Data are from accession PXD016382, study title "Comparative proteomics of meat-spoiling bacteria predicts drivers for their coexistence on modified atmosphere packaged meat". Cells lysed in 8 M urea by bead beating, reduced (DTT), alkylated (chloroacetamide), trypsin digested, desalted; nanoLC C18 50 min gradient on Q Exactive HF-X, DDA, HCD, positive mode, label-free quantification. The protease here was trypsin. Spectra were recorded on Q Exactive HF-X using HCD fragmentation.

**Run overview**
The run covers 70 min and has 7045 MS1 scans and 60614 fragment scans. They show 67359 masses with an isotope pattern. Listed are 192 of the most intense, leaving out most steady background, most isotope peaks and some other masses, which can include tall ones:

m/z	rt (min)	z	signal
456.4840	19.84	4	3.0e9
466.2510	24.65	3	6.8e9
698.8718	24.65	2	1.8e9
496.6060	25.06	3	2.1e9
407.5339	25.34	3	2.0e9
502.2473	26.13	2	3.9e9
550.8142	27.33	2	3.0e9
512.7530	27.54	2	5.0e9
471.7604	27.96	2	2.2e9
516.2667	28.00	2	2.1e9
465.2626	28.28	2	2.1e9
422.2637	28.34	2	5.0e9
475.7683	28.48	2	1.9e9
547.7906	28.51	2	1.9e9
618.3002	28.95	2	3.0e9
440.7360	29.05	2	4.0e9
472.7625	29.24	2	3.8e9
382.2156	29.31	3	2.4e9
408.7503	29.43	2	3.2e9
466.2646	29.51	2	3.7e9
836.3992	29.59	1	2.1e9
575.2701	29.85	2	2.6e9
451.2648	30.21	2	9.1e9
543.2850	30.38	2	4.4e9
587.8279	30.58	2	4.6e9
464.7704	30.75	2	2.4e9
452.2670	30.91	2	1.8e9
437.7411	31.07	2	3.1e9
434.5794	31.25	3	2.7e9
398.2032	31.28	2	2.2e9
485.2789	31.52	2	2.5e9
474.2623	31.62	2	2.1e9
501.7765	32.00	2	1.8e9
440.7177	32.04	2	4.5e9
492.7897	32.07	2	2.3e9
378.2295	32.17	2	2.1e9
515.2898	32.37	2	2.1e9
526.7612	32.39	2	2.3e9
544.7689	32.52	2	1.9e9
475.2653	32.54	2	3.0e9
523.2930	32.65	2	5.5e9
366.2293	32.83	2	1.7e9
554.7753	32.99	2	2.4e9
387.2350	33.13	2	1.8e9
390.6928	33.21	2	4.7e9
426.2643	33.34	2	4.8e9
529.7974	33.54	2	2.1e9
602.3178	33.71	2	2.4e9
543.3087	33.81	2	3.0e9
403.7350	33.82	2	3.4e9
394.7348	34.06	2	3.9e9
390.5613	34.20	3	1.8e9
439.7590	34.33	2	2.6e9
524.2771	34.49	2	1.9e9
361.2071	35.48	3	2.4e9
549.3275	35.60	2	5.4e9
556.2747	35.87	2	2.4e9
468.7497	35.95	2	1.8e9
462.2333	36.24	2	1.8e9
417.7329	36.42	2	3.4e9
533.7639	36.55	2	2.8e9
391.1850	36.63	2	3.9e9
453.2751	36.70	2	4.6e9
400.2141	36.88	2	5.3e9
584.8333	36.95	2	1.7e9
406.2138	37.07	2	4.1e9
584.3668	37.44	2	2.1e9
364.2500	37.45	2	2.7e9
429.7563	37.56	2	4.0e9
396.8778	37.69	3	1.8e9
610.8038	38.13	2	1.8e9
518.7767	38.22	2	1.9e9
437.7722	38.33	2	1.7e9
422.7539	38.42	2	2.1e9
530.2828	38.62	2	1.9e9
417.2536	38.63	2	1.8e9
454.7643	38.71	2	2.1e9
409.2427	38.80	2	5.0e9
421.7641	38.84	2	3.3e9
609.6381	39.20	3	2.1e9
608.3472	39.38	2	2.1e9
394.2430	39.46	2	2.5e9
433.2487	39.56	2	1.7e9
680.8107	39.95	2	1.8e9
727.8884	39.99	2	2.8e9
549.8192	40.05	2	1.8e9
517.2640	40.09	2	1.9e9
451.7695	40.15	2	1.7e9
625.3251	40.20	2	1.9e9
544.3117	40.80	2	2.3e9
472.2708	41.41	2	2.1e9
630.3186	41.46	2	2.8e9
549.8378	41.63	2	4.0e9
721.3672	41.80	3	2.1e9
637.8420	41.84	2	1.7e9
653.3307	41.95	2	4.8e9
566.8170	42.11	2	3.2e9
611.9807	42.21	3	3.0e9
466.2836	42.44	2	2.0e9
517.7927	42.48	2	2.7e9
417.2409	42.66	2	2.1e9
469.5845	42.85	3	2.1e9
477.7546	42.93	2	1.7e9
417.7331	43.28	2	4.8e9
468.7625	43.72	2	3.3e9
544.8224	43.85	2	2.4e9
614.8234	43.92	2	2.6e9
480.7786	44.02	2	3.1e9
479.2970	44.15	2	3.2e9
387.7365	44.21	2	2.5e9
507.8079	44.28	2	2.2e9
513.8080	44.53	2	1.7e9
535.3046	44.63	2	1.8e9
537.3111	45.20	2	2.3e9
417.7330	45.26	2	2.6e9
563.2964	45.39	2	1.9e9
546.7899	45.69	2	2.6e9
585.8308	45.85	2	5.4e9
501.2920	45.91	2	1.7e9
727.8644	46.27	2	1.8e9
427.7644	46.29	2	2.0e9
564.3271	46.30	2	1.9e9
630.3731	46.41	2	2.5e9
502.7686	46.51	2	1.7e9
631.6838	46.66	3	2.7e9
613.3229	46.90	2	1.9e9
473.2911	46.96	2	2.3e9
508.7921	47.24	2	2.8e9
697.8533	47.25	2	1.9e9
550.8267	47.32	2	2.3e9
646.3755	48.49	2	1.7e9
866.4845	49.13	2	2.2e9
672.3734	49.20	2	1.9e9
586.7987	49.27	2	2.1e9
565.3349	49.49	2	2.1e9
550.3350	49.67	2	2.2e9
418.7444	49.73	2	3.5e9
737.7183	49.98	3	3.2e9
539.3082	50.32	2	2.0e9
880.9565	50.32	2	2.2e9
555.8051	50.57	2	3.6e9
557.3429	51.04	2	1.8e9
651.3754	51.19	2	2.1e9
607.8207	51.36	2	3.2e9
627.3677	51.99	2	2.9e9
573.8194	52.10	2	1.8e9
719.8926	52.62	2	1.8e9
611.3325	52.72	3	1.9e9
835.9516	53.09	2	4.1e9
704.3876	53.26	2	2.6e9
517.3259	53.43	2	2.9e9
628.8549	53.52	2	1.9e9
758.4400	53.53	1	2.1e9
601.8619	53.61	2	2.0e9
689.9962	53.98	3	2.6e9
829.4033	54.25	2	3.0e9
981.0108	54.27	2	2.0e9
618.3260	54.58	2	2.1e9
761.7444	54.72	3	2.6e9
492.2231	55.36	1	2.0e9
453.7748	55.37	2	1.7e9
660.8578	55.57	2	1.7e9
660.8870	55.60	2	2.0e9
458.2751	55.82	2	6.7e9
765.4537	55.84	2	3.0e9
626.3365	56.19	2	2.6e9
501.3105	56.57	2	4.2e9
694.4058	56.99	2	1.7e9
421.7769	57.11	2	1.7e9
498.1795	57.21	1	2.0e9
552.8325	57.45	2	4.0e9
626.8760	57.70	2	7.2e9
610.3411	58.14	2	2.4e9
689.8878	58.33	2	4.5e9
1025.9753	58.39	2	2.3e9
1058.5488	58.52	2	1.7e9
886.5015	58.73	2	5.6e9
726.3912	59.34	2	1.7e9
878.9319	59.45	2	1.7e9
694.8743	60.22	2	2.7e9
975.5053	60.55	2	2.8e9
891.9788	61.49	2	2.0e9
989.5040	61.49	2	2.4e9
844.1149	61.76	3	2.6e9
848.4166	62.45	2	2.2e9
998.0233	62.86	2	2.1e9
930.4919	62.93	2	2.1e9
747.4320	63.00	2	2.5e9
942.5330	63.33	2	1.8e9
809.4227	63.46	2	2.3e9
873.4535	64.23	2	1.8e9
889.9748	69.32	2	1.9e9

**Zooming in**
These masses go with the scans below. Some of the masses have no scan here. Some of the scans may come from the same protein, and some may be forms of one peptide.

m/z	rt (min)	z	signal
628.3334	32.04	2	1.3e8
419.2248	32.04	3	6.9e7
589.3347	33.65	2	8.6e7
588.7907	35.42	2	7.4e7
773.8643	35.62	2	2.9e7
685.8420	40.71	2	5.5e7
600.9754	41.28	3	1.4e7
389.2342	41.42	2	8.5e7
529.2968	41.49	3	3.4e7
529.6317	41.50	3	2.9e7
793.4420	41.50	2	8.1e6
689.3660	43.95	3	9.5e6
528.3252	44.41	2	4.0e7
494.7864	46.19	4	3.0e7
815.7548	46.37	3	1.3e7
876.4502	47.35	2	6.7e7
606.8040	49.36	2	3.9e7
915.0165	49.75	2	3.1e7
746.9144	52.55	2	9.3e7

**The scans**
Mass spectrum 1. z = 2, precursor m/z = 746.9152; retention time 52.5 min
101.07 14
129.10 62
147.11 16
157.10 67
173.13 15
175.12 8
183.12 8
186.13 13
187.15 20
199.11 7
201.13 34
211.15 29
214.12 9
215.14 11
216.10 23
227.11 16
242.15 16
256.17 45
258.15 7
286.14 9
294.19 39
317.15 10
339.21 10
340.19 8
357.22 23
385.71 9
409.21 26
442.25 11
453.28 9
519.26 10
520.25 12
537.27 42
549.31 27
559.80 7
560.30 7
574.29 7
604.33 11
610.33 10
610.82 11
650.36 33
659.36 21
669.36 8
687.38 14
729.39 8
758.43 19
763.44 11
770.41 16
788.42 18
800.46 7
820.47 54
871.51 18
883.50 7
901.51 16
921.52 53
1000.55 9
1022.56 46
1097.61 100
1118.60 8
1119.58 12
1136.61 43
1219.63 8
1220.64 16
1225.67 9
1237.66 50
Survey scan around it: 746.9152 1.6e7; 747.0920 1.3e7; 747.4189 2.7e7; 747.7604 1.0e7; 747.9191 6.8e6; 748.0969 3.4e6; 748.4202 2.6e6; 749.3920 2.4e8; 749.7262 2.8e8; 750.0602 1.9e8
Best candidate: GVVTNTTGLIQDFK (99%)
Source protein: Oligopeptide ABC transporter, periplasmic oligopeptide-binding protein OppA (TC 3.A.1.5.1) (C122C_1638, A0A9Q3SYW4)
Annotated peaks: y1 = 147.11; y2 = 294.19; y3 = 409.21; y4 = 537.27; y5 = 650.36; y6 = 763.44; y7 = 820.47; y8 = 921.52; y9 = 1022.56; y10 = 1136.61; y11 = 1237.66; b2 = 157.10; b3 = 256.17; b4 = 357.22; y4-H2O = 519.26; y4-NH3 = 520.25; y10-H2O = 1118.60; y10-NH3 = 1119.58; y10-H2O++ = 559.80; y11-NH3 = 1220.64; y11-H2O++ = 610.33; y11-NH3++ = 610.82; b4-H2O = 339.21; a2 = 129.10; int VT-CO = 173.13; int VT-H2O = 183.12; int VT = 201.13; int TN = 216.10; int IQ = 242.15; int TNT = 317.15; imm. Q = 101.07; y10-H2O++ 13C = 560.30
Probably co-isolated: TIKDTQTILQPELVNQLER [z=3] - y1 = 175.12; b2 = 215.14; y5 = 659.36; b6 = 687.38; y6 = 758.43; b7 = 788.42; y7 = 871.51; b8 = 901.51; y8 = 1000.55; y9 = 1097.61; y10 = 1225.67

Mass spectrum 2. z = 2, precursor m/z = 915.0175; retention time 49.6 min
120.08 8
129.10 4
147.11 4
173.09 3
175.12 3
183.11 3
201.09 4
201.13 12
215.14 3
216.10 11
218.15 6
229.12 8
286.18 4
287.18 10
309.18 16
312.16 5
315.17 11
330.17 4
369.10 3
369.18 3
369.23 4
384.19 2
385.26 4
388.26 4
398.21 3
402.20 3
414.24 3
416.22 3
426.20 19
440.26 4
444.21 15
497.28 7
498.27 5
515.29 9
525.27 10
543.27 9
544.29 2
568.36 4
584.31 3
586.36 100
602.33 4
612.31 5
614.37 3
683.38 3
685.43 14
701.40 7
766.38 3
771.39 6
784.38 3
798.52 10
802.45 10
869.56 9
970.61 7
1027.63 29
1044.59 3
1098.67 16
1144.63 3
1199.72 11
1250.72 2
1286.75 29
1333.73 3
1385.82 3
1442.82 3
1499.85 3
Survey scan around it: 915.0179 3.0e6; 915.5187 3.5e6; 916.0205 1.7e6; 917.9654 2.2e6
Best candidate: EVTGGVSTAGTALVPTGLAK (99%)
Source protein: Oligopeptide ABC transporter, periplasmic oligopeptide-binding protein OppA (TC 3.A.1.5.1) (C122C_1638, A0A9Q3SYW4)
Annotated peaks: y1 = 147.11; y2 = 218.15; y4 = 388.26; y6 = 586.36; y7 = 685.43; y8 = 798.52; y9 = 869.56; y10 = 970.61; y11 = 1027.63; y12 = 1098.67; y13 = 1199.72; y14 = 1286.75; y15 = 1385.82; y17 = 1499.85; b2 = 229.12; b3 = 330.17; b5 = 444.21; y1-H2O = 129.10; y6-H2O = 568.36; b3-H2O = 312.16; b4-H2O = 369.18; b5-H2O = 426.20; b6-H2O = 525.27; b7-H2O = 612.31; a2 = 201.13; a5 = 416.22; int TA = 173.09; int TGG = 216.10; int TAL = 286.18; int VTGG = 315.17; int PTGLA = 440.26

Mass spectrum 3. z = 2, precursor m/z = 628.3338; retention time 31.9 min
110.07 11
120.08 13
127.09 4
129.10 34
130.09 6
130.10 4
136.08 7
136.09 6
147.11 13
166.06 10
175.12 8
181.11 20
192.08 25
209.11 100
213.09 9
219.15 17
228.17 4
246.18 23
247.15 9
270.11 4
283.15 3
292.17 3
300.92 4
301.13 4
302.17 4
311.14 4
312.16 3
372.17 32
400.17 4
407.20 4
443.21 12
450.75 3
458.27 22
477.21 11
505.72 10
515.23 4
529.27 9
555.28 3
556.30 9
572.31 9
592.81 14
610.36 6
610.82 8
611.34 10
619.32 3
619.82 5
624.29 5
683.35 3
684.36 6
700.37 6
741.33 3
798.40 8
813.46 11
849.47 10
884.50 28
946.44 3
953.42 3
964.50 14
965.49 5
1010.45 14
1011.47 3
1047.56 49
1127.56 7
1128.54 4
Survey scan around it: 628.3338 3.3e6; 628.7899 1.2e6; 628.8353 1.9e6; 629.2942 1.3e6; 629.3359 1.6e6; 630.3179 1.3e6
Best candidate: AHYALQNPDVK (99%)
Source protein: Oligopeptide ABC transporter, periplasmic oligopeptide-binding protein OppA (TC 3.A.1.5.1) (C122C_1638, A0A9Q3SYW4)
Annotated peaks: y1 = 147.11; y2 = 246.18; y4 = 458.27; y5 = 572.31; y6 = 700.37; y7 = 813.46; y8 = 884.50; y9 = 1047.56; y10++ = 592.81; b2 = 209.11; b3 = 372.17; b4 = 443.21; b5 = 556.30; b6 = 684.36; b7 = 798.40; b10++ = 555.28; y1-H2O = 129.10; y1-NH3 = 130.09; y2-H2O = 228.17; y6-NH3 = 683.35; a2 = 181.11; precursor-H2O++ = 619.32; precursor-NH3++ = 619.82; int PD = 213.09; int HY = 301.13; int PDV = 312.16; imm. H = 110.07; imm. Y = 136.08

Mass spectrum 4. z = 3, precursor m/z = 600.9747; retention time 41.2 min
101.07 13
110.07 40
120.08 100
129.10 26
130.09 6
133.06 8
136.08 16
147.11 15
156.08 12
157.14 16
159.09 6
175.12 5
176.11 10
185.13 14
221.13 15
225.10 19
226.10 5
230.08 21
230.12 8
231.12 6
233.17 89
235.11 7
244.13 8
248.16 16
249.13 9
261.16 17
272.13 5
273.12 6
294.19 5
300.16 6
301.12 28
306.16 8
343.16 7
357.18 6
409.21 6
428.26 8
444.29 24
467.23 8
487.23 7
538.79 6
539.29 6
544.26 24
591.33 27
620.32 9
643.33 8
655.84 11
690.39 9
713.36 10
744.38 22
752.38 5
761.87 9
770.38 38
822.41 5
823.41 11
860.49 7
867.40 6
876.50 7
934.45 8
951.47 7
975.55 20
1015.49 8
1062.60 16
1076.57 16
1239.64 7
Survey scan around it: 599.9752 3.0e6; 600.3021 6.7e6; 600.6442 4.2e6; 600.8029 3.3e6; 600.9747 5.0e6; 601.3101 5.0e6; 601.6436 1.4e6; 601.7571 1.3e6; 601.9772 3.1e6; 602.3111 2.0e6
Best candidate: FINDAYTDAVNKAETK picked at isotope +1 (99%)
Source protein: Oligopeptide ABC transporter, periplasmic oligopeptide-binding protein OppA (TC 3.A.1.5.1) (C122C_1638, A0A9Q3SYW4)
Annotated peaks: y1 = 147.11; y2 = 248.16; y6 = 690.39; y8 = 860.49; y10 = 1076.57; y10++ = 538.79; y11 = 1239.64; y11++ = 620.32; y12++ = 655.84; y13++ = 713.36; y14++ = 770.38; b2 = 261.16; y1-H2O = 129.10; y1-NH3 = 130.09; y14-NH3++ = 761.87; a2 = 233.17; int ND = 230.08; int AY = 235.11; int NDA = 301.12; int IND = 343.16; imm. F = 120.08; imm. Y = 136.08; y10++ 13C = 539.29

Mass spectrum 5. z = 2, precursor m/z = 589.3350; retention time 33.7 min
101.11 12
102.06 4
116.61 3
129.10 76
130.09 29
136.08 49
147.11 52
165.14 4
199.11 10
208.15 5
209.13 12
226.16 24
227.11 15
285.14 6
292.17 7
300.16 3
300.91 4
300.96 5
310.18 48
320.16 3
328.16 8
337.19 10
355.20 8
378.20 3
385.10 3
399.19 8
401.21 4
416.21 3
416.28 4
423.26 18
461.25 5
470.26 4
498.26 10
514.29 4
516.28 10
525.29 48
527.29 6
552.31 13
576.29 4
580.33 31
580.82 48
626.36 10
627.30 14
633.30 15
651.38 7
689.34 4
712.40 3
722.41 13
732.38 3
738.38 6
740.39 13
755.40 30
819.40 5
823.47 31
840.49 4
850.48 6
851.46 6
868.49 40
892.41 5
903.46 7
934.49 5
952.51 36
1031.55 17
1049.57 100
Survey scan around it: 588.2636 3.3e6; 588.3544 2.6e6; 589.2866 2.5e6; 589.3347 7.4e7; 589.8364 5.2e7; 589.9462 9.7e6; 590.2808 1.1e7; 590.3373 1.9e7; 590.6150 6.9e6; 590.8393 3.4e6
Best candidate: KPETAVELYK (99%)
Source protein: Oligopeptide ABC transporter, periplasmic oligopeptide-binding protein OppA (TC 3.A.1.5.1) (C122C_1638, A0A9Q3SYW4)
Annotated peaks: y1 = 147.11; y2 = 310.18; y3 = 423.26; y4 = 552.31; y5 = 651.38; y6 = 722.41; y7 = 823.47; y8 = 952.51; y9 = 1049.57; y9++ = 525.29; b2 = 226.16; b3 = 355.20; b5 = 527.29; b6 = 626.36; b7 = 755.40; b7++ = 378.20; b8 = 868.49; b9 = 1031.55; b9++ = 516.28; y1-H2O = 129.10; y1-NH3 = 130.09; y2-H2O = 292.17; y8-H2O = 934.49; b2-H2O = 208.15; b2-NH3 = 209.13; b3-H2O = 337.19; b7-NH3 = 738.38; b8-H2O = 850.48; b8-NH3 = 851.46; a1 = 101.11; precursor-H2O++ = 580.33; precursor-NH3++ = 580.82; int PE-CO = 199.11; int PE = 227.11; int AVE = 300.16; int PET = 328.16; int PETA = 399.19; int ETAV = 401.21; int PETAV = 498.26; int PETAVE = 627.30; imm. E = 102.06; imm. Y = 136.08

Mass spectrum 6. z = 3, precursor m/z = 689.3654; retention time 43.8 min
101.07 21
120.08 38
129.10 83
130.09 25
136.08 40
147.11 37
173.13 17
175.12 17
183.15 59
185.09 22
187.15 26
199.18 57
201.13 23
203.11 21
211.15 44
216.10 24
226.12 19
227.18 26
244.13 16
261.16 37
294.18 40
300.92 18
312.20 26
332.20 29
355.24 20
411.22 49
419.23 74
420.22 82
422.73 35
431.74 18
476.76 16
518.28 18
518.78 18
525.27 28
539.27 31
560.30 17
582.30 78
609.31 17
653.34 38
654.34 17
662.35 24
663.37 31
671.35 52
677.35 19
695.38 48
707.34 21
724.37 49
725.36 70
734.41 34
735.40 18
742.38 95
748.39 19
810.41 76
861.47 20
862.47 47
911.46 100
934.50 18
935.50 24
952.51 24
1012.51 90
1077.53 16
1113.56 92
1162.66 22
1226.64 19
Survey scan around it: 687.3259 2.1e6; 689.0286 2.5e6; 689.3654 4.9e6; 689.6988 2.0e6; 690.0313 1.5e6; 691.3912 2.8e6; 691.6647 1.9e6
Best candidate: QGKLDEAPLTTTDLYSANK picked at isotope +1 (99%)
Source protein: Oligopeptide ABC transporter, periplasmic oligopeptide-binding protein OppA (TC 3.A.1.5.1) (C122C_1638, A0A9Q3SYW4)
Annotated peaks: y1 = 147.11; y2 = 261.16; y3 = 332.20; y4 = 419.23; y5 = 582.30; y6 = 695.38; y7 = 810.41; y8 = 911.46; y9 = 1012.51; y10 = 1113.56; y11 = 1226.64; y12++ = 662.35; b6 = 671.35; b7 = 742.38; b8++ = 420.22; b9 = 952.51; b9++ = 476.76; y1-H2O = 129.10; y1-NH3 = 130.09; y2-NH3 = 244.13; y12-H2O++ = 653.34; b5-NH3 = 525.27; b7-H2O = 724.37; b7-NH3 = 725.36; b8-H2O++ = 411.22; b9-H2O = 934.50; b9-NH3 = 935.50; b10-H2O++ = 518.28; b10-NH3++ = 518.78; a1 = 101.07; int PL-CO = 183.15; int TT-H2O = 185.09; int TT = 203.11; int PL = 211.15; int PLT-H2O = 294.18; int PLT = 312.20; imm. Y = 136.08

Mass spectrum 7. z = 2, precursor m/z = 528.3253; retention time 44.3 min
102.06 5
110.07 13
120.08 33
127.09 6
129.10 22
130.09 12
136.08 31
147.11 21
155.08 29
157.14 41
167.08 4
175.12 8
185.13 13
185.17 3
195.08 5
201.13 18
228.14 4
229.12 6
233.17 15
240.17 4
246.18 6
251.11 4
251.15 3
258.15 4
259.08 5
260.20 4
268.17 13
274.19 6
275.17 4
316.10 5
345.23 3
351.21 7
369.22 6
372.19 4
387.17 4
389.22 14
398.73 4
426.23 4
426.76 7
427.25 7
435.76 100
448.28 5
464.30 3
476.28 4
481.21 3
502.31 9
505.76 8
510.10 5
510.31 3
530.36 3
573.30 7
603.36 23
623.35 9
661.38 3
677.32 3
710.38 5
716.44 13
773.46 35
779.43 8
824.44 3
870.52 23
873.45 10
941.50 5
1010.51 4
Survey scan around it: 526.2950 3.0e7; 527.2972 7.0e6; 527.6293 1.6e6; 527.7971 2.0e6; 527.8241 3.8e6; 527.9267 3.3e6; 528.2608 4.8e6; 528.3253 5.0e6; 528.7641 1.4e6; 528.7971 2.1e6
Best candidate: ALPGLTINQK picked at isotope +1 (99%)
Source protein: Oligopeptide ABC transporter, periplasmic oligopeptide-binding protein OppA (TC 3.A.1.5.1) (C122C_1638, A0A9Q3SYW4)
Annotated peaks: y1 = 147.11; y2 = 275.17; y3 = 389.22; y4 = 502.31; y5 = 603.36; y6 = 716.44; y7 = 773.46; y8 = 870.52; y8++ = 435.76; b2 = 185.13; y1-H2O = 129.10; y1-NH3 = 130.09; y2-NH3 = 258.15; y3-NH3 = 372.19; y8-H2O++ = 426.76; y8-NH3++ = 427.25; a2 = 157.14; int PG-CO = 127.09; int PG = 155.08; int IN = 228.14; int LPG = 268.17; int PGLT = 369.22

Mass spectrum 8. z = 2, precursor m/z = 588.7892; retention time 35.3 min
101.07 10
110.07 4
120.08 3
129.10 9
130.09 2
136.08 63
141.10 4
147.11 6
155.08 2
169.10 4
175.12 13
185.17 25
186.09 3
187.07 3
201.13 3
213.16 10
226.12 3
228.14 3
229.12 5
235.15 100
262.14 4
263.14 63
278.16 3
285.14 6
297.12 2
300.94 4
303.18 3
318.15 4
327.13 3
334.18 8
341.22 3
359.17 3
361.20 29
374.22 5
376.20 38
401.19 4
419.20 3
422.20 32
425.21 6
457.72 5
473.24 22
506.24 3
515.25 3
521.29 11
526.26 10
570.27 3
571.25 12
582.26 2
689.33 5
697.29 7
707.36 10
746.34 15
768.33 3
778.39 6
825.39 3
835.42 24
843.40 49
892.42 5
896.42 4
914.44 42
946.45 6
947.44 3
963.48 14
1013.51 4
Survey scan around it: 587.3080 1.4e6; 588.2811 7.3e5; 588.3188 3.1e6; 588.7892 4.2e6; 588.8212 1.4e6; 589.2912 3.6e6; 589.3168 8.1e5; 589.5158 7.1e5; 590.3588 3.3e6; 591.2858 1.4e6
Best candidate: YVAPGYTYDK (99%)
Source protein: Oligopeptide ABC transporter, periplasmic oligopeptide-binding protein OppA (TC 3.A.1.5.1) (C122C_1638, A0A9Q3SYW4)
Annotated peaks: y1 = 147.11; y2 = 262.14; y3 = 425.21; y4 = 526.26; y5 = 689.33; y6 = 746.34; y7 = 843.40; y7++ = 422.20; y8 = 914.44; y8++ = 457.72; y9 = 1013.51; b2 = 263.14; b3 = 334.18; y1-H2O = 129.10; y1-NH3 = 130.09; y7-H2O = 825.39; a2 = 235.15; int AP-CO = 141.10; int PG = 155.08; int AP = 169.10; int APG = 226.12; int PGY = 318.15; int PGYT = 419.20; int PGYTY = 582.26; int PGYTYD = 697.29; imm. Y = 136.08
Probably co-isolated: LVQGAGEFAQR [z=2] - y1 = 175.12; b2 = 213.16; y2 = 303.18; b3 = 341.22; y3 = 374.22; y4 = 521.29; y6 = 707.36; y7 = 778.39; y8 = 835.42; y9 = 963.48

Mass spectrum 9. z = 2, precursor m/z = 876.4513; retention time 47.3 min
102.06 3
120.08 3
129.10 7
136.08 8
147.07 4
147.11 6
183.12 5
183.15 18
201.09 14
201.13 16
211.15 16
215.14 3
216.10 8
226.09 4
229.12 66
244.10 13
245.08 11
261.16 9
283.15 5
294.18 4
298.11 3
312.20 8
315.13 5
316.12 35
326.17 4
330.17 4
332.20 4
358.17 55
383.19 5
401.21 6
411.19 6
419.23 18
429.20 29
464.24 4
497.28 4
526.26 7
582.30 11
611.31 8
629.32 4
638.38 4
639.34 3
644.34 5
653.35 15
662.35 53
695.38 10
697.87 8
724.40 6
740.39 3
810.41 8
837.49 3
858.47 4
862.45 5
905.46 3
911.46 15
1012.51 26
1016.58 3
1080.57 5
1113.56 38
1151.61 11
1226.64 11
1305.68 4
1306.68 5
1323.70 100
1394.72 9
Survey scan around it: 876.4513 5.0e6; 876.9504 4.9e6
Best candidate: LDEAPLTTTDLYSANK (99%)
Source protein: Oligopeptide ABC transporter, periplasmic oligopeptide-binding protein OppA (TC 3.A.1.5.1) (C122C_1638, A0A9Q3SYW4)
Annotated peaks: y1 = 147.11; y2 = 261.16; y3 = 332.20; y4 = 419.23; y5 = 582.30; y6 = 695.38; y7 = 810.41; y8 = 911.46; y9 = 1012.51; y10 = 1113.56; y11 = 1226.64; y12 = 1323.70; y12++ = 662.35; y13 = 1394.72; y13++ = 697.87; b2 = 229.12; b3 = 358.17; b4 = 429.20; b5 = 526.26; b6 = 639.34; b7 = 740.39; y1-H2O = 129.10; y12-H2O = 1305.68; y12-NH3 = 1306.68; y12-H2O++ = 653.35; b4-H2O = 411.19; a2 = 201.13; a3 = 330.17; a4 = 401.21; int PL-CO = 183.15; int EA = 201.09; int PL = 211.15; int LT = 215.14; int DE = 245.08; int PLT-H2O = 294.18; int DEA-H2O = 298.11; int PLT = 312.20; int DEA = 316.12; int PLTTTD = 629.32; imm. E = 102.06; imm. Y = 136.08

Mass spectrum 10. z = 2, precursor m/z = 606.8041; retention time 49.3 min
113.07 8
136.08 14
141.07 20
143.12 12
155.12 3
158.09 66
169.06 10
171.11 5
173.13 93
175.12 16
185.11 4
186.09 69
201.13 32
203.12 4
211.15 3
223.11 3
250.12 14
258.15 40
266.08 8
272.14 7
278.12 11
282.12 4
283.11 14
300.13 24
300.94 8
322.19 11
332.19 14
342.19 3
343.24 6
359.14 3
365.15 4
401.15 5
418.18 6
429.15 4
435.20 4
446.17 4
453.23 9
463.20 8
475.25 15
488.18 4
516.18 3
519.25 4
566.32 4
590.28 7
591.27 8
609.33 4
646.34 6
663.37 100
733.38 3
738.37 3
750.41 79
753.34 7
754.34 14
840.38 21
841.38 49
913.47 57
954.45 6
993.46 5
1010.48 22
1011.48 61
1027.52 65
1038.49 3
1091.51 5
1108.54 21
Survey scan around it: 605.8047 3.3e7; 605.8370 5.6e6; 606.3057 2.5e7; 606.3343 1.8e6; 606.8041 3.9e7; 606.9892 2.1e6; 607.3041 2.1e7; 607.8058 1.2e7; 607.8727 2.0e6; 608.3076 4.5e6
Best candidate: NANYSPLMFR (99%)
Source protein: Oligopeptide ABC transporter, periplasmic oligopeptide-binding protein OppA (TC 3.A.1.5.1) (C122C_1638, A0A9Q3SYW4)
Annotated peaks: y1 = 175.12; y2 = 322.19; y3 = 453.23; y4 = 566.32; y5 = 663.37; y5++ = 332.19; y6 = 750.41; y7 = 913.47; y8 = 1027.52; b2 = 186.09; b3 = 300.13; b4 = 463.20; b9 = 1038.49; y5-NH3 = 646.34; y6-NH3 = 733.38; y8-NH3 = 1010.48; b2-NH3 = 169.06; b3-H2O = 282.12; b3-NH3 = 283.11; b4-NH3 = 446.17; a2 = 158.09; a3 = 272.14; a4 = 435.20; int PL = 211.15; int NY-CO = 250.12; int NY = 278.12; int PLM = 342.19; int NYS = 365.15; imm. Y = 136.08
Probably co-isolated: SLGLSYDWNR [z=2] - b2 = 201.13; b3 = 258.15; y3 = 475.25; y4 = 590.28; y5 = 753.34; y6 = 840.38

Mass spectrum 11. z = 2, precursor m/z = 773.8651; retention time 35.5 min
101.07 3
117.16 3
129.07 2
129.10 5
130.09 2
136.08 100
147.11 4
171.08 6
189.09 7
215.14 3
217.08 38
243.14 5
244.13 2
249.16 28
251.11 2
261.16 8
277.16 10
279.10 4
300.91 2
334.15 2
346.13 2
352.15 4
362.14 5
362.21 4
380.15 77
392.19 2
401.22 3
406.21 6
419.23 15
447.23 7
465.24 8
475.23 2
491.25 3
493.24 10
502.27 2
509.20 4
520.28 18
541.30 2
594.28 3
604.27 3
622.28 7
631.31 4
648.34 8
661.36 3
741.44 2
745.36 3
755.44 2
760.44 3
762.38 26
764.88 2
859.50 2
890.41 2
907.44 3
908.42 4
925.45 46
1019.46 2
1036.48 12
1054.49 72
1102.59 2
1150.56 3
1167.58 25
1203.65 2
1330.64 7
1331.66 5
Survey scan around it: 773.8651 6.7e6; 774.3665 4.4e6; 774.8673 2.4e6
Best candidate: TDYIEYNQTGTNK (99%)
Source protein: Oligopeptide ABC transporter, periplasmic oligopeptide-binding protein OppA (TC 3.A.1.5.1) (C122C_1638, A0A9Q3SYW4)
Annotated peaks: y1 = 147.11; y2 = 261.16; y3 = 362.21; y4 = 419.23; y5 = 520.28; y6 = 648.34; y7 = 762.38; y8 = 925.45; y9 = 1054.49; y10 = 1167.58; y11 = 1330.64; b2 = 217.08; b3 = 380.15; b4 = 493.24; b5 = 622.28; y1-H2O = 129.10; y1-NH3 = 130.09; y2-NH3 = 244.13; y5-H2O = 502.27; y6-NH3 = 631.31; y7-NH3 = 745.36; y8-H2O = 907.44; y8-NH3 = 908.42; y9-H2O = 1036.48; y10-NH3 = 1150.56; b3-H2O = 362.14; b4-H2O = 475.23; b5-H2O = 604.27; a2 = 189.09; a3 = 352.15; a4 = 465.24; a5 = 594.28; int IE-CO = 215.14; int IE = 243.14; int YI-CO = 249.16; int DY-CO = 251.11; int YI = 277.16; int DY = 279.10; int DYI = 392.19; imm. Q = 101.07; imm. Y = 136.08

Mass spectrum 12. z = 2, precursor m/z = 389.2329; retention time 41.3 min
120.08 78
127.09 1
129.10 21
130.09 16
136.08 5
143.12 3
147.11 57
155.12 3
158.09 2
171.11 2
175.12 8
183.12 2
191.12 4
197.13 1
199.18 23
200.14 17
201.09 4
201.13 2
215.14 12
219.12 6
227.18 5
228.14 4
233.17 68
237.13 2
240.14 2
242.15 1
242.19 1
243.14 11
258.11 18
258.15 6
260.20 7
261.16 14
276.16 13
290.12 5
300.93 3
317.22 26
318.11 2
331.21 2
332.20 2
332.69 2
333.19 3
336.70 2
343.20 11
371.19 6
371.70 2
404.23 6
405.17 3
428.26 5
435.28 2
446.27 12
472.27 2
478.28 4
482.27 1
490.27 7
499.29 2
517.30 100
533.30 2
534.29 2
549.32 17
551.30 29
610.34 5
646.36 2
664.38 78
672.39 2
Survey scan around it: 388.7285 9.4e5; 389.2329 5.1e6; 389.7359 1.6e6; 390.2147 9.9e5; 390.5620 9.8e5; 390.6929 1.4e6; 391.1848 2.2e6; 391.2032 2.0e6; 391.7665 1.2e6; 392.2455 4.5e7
Best candidate: LFAEGLK (98%)
Source protein: Oligopeptide ABC transporter, periplasmic oligopeptide-binding protein OppA (TC 3.A.1.5.1) (C122C_1638, A0A9Q3SYW4)
Annotated peaks: y1 = 147.11; y2 = 260.20; y3 = 317.22; y4 = 446.27; y5 = 517.30; y6 = 664.38; y6++ = 332.69; b2 = 261.16; b3 = 332.20; y1-H2O = 129.10; y1-NH3 = 130.09; y2-H2O = 242.19; y4-H2O = 428.26; y5-H2O = 499.29; y6-H2O = 646.36; a2 = 233.17; int GL-CO = 143.12; int GL = 171.11; int FA-CO = 191.12; int AE = 201.09; int FA = 219.12; int AEG = 258.11; imm. F = 120.08

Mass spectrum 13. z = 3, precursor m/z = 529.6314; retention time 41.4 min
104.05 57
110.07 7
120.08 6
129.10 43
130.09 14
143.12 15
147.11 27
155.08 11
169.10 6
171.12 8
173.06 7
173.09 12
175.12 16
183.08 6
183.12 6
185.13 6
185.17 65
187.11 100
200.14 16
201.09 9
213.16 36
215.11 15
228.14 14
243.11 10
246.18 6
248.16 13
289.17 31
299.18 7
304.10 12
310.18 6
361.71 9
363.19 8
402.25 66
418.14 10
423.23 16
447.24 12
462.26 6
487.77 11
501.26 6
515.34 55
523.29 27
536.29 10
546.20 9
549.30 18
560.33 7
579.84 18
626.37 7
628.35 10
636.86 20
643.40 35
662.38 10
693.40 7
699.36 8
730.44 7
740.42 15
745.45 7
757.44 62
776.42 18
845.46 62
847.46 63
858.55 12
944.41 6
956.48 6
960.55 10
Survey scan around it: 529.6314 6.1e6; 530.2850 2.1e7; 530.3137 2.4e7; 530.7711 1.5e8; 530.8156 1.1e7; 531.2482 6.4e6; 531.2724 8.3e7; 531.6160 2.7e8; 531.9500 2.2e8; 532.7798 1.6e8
Best candidate: EALNLATNRDELVK picked at isotope +1 (90%)
Source protein: Oligopeptide ABC transporter, periplasmic oligopeptide-binding protein OppA (TC 3.A.1.5.1) (C122C_1638, A0A9Q3SYW4)
Annotated peaks: y1 = 147.11; y2 = 246.18; y8++ = 487.77; y9++ = 523.29; y10++ = 579.84; y11++ = 636.86; y12++ = 693.40; b2 = 201.09; y1-H2O = 129.10; y1-NH3 = 130.09; y11-NH3++ = 628.35; b2-H2O = 183.08; a2 = 173.09

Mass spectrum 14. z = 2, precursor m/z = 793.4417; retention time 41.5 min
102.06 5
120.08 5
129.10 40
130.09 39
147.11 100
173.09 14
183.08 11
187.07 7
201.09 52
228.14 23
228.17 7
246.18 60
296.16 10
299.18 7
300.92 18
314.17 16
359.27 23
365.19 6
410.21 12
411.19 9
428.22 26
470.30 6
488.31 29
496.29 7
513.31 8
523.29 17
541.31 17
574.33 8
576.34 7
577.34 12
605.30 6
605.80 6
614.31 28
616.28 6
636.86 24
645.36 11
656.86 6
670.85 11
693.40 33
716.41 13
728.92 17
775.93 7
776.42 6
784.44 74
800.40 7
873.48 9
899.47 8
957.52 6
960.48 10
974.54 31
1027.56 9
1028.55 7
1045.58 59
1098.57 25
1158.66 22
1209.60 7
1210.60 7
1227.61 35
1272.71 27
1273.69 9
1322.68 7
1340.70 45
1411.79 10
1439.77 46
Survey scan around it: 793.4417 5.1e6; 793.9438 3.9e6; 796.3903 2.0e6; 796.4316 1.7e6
Best candidate: EALNLATNRDELVK (99%)
Source protein: Oligopeptide ABC transporter, periplasmic oligopeptide-binding protein OppA (TC 3.A.1.5.1) (C122C_1638, A0A9Q3SYW4)
Annotated peaks: y1 = 147.11; y2 = 246.18; y3 = 359.27; y4 = 488.31; y7 = 873.48; y8 = 974.54; y9 = 1045.58; y9++ = 523.29; y10 = 1158.66; y11 = 1272.71; y11++ = 636.86; y12++ = 693.40; y13++ = 728.92; b2 = 201.09; b3 = 314.17; b4 = 428.22; b5 = 541.31; b10 = 1098.57; b11 = 1227.61; b11++ = 614.31; b12 = 1340.70; b12++ = 670.85; b13 = 1439.77; y1-H2O = 129.10; y1-NH3 = 130.09; y2-H2O = 228.17; y4-H2O = 470.30; y8-NH3 = 957.52; y9-H2O = 1027.56; y9-NH3 = 1028.55; b2-H2O = 183.08; b3-H2O = 296.16; b4-H2O = 410.21; b4-NH3 = 411.19; b11-H2O = 1209.60; b11-H2O++ = 605.30; b11-NH3++ = 605.80; b12-H2O = 1322.68; a1 = 102.06; a2 = 173.09; a5 = 513.31; precursor-H2O++ = 784.44; int LN = 228.14; int ALN = 299.18; b11-H2O 13C = 1210.60

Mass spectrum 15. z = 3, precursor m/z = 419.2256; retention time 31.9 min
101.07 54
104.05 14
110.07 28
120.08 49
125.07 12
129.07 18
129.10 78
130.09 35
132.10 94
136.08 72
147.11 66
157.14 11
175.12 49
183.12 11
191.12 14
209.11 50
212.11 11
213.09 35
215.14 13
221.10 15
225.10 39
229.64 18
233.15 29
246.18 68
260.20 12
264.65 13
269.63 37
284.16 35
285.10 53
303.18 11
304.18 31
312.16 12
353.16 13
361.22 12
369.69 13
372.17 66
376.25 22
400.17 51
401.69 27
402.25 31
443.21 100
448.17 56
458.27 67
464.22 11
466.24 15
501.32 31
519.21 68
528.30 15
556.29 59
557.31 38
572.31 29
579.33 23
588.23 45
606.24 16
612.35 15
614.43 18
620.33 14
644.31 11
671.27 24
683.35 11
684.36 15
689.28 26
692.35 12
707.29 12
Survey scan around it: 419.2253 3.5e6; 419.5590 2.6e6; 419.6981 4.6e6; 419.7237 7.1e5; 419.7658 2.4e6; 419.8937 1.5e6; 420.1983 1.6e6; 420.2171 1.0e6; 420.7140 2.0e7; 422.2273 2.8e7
Same neutral mass as scan 3, in a different charge state and at about the same time. Shared peaks include that scan's b3, b4, b5, b6, y1, y2, y4 and y5.
Best candidate: AHYALQNPDVK (99%)
Source protein: Oligopeptide ABC transporter, periplasmic oligopeptide-binding protein OppA (TC 3.A.1.5.1) (C122C_1638, A0A9Q3SYW4)
Annotated peaks: y1 = 147.11; y2 = 246.18; y4 = 458.27; y4++ = 229.64; y5 = 572.31; b2 = 209.11; b3 = 372.17; b4 = 443.21; b5 = 556.29; b6 = 684.36; y1-H2O = 129.10; y1-NH3 = 130.09; y6-NH3 = 683.35; a5 = 528.30; int PDV = 312.16; imm. Q = 101.07; imm. H = 110.07; imm. Y = 136.08
Probably co-isolated: SHQLLLK [z=2] - b2 = 225.10; y2 = 260.20; b3 = 353.16; b4 = 466.24; b5 = 579.33; y5 = 614.43

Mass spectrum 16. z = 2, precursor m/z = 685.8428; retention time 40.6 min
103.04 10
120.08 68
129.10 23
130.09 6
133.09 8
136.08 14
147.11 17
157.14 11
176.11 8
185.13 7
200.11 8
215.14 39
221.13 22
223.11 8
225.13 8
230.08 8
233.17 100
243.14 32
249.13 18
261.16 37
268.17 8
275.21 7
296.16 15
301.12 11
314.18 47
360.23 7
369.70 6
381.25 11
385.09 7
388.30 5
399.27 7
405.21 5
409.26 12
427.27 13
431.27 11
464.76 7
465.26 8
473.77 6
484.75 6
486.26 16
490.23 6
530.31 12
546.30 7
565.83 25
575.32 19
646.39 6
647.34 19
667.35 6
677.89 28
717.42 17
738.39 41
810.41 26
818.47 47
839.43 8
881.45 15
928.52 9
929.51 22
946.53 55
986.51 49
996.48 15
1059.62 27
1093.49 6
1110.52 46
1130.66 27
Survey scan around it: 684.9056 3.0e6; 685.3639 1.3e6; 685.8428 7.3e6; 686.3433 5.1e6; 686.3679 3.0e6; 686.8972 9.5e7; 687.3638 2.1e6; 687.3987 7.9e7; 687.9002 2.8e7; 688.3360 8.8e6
Best candidate: FINDAYTDAVNK (99%)
Source protein: Oligopeptide ABC transporter, periplasmic oligopeptide-binding protein OppA (TC 3.A.1.5.1) (C122C_1638, A0A9Q3SYW4)
Annotated peaks: y1 = 147.11; y3 = 360.23; y4 = 431.27; y5 = 546.30; y6 = 647.34; y7 = 810.41; y8 = 881.45; y9 = 996.48; b2 = 261.16; b4 = 490.23; b10 = 1110.52; y1-H2O = 129.10; y1-NH3 = 130.09; b10-NH3 = 1093.49; a2 = 233.17; int NDA = 301.12; imm. F = 120.08; imm. Y = 136.08

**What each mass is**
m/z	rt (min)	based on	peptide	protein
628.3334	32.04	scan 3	AHYALQNPDVK	Oligopeptide ABC transporter, periplasmic oligopeptide-binding protein OppA (TC 3.A.1.5.1) (A0A9Q3SYW4)
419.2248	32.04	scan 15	AHYALQNPDVK	Oligopeptide ABC transporter, periplasmic oligopeptide-binding protein OppA (TC 3.A.1.5.1) (A0A9Q3SYW4)
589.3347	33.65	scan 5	KPETAVELYK	Oligopeptide ABC transporter, periplasmic oligopeptide-binding protein OppA (TC 3.A.1.5.1) (A0A9Q3SYW4)
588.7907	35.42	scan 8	YVAPGYTYDK	Oligopeptide ABC transporter, periplasmic oligopeptide-binding protein OppA (TC 3.A.1.5.1) (A0A9Q3SYW4)
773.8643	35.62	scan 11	TDYIEYNQTGTNK	Oligopeptide ABC transporter, periplasmic oligopeptide-binding protein OppA (TC 3.A.1.5.1) (A0A9Q3SYW4)
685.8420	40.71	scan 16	FINDAYTDAVNK	Oligopeptide ABC transporter, periplasmic oligopeptide-binding protein OppA (TC 3.A.1.5.1) (A0A9Q3SYW4)
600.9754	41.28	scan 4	FINDAYTDAVNKAETK picked at isotope +1	Oligopeptide ABC transporter, periplasmic oligopeptide-binding protein OppA (TC 3.A.1.5.1) (A0A9Q3SYW4)
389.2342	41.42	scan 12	LFAEGLK	Oligopeptide ABC transporter, periplasmic oligopeptide-binding protein OppA (TC 3.A.1.5.1) (A0A9Q3SYW4)
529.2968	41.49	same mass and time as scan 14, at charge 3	EALNLATNRDELVK	Oligopeptide ABC transporter, periplasmic oligopeptide-binding protein OppA (TC 3.A.1.5.1) (A0A9Q3SYW4)
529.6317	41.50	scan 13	EALNLATNRDELVK picked at isotope +1	Oligopeptide ABC transporter, periplasmic oligopeptide-binding protein OppA (TC 3.A.1.5.1) (A0A9Q3SYW4)
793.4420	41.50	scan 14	EALNLATNRDELVK	Oligopeptide ABC transporter, periplasmic oligopeptide-binding protein OppA (TC 3.A.1.5.1) (A0A9Q3SYW4)
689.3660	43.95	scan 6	QGKLDEAPLTTTDLYSANK picked at isotope +1	Oligopeptide ABC transporter, periplasmic oligopeptide-binding protein OppA (TC 3.A.1.5.1) (A0A9Q3SYW4)
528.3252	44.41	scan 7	ALPGLTINQK picked at isotope +1	Oligopeptide ABC transporter, periplasmic oligopeptide-binding protein OppA (TC 3.A.1.5.1) (A0A9Q3SYW4)
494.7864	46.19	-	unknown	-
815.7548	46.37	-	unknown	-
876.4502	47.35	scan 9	LDEAPLTTTDLYSANK	Oligopeptide ABC transporter, periplasmic oligopeptide-binding protein OppA (TC 3.A.1.5.1) (A0A9Q3SYW4)
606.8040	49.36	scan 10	NANYSPLMFR	Oligopeptide ABC transporter, periplasmic oligopeptide-binding protein OppA (TC 3.A.1.5.1) (A0A9Q3SYW4)
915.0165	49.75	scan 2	EVTGGVSTAGTALVPTGLAK	Oligopeptide ABC transporter, periplasmic oligopeptide-binding protein OppA (TC 3.A.1.5.1) (A0A9Q3SYW4)
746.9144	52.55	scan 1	GVVTNTTGLIQDFK	Oligopeptide ABC transporter, periplasmic oligopeptide-binding protein OppA (TC 3.A.1.5.1) (A0A9Q3SYW4)

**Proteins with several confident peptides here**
- Scans 1, 2, 3, 4, 5, 6, 7, 8, 9, 10, 11, 12, 13, 14, 15 and 16: 14 peptides of Oligopeptide ABC transporter, periplasmic oligopeptide-binding protein OppA (TC 3.A.1.5.1) (C122C_1638, A0A9Q3SYW4). These scans cover residues 251-279, 292-304, 313-346, 356-365, 371-377, 411-420, 468-483 and 505-539 of its 544 residues.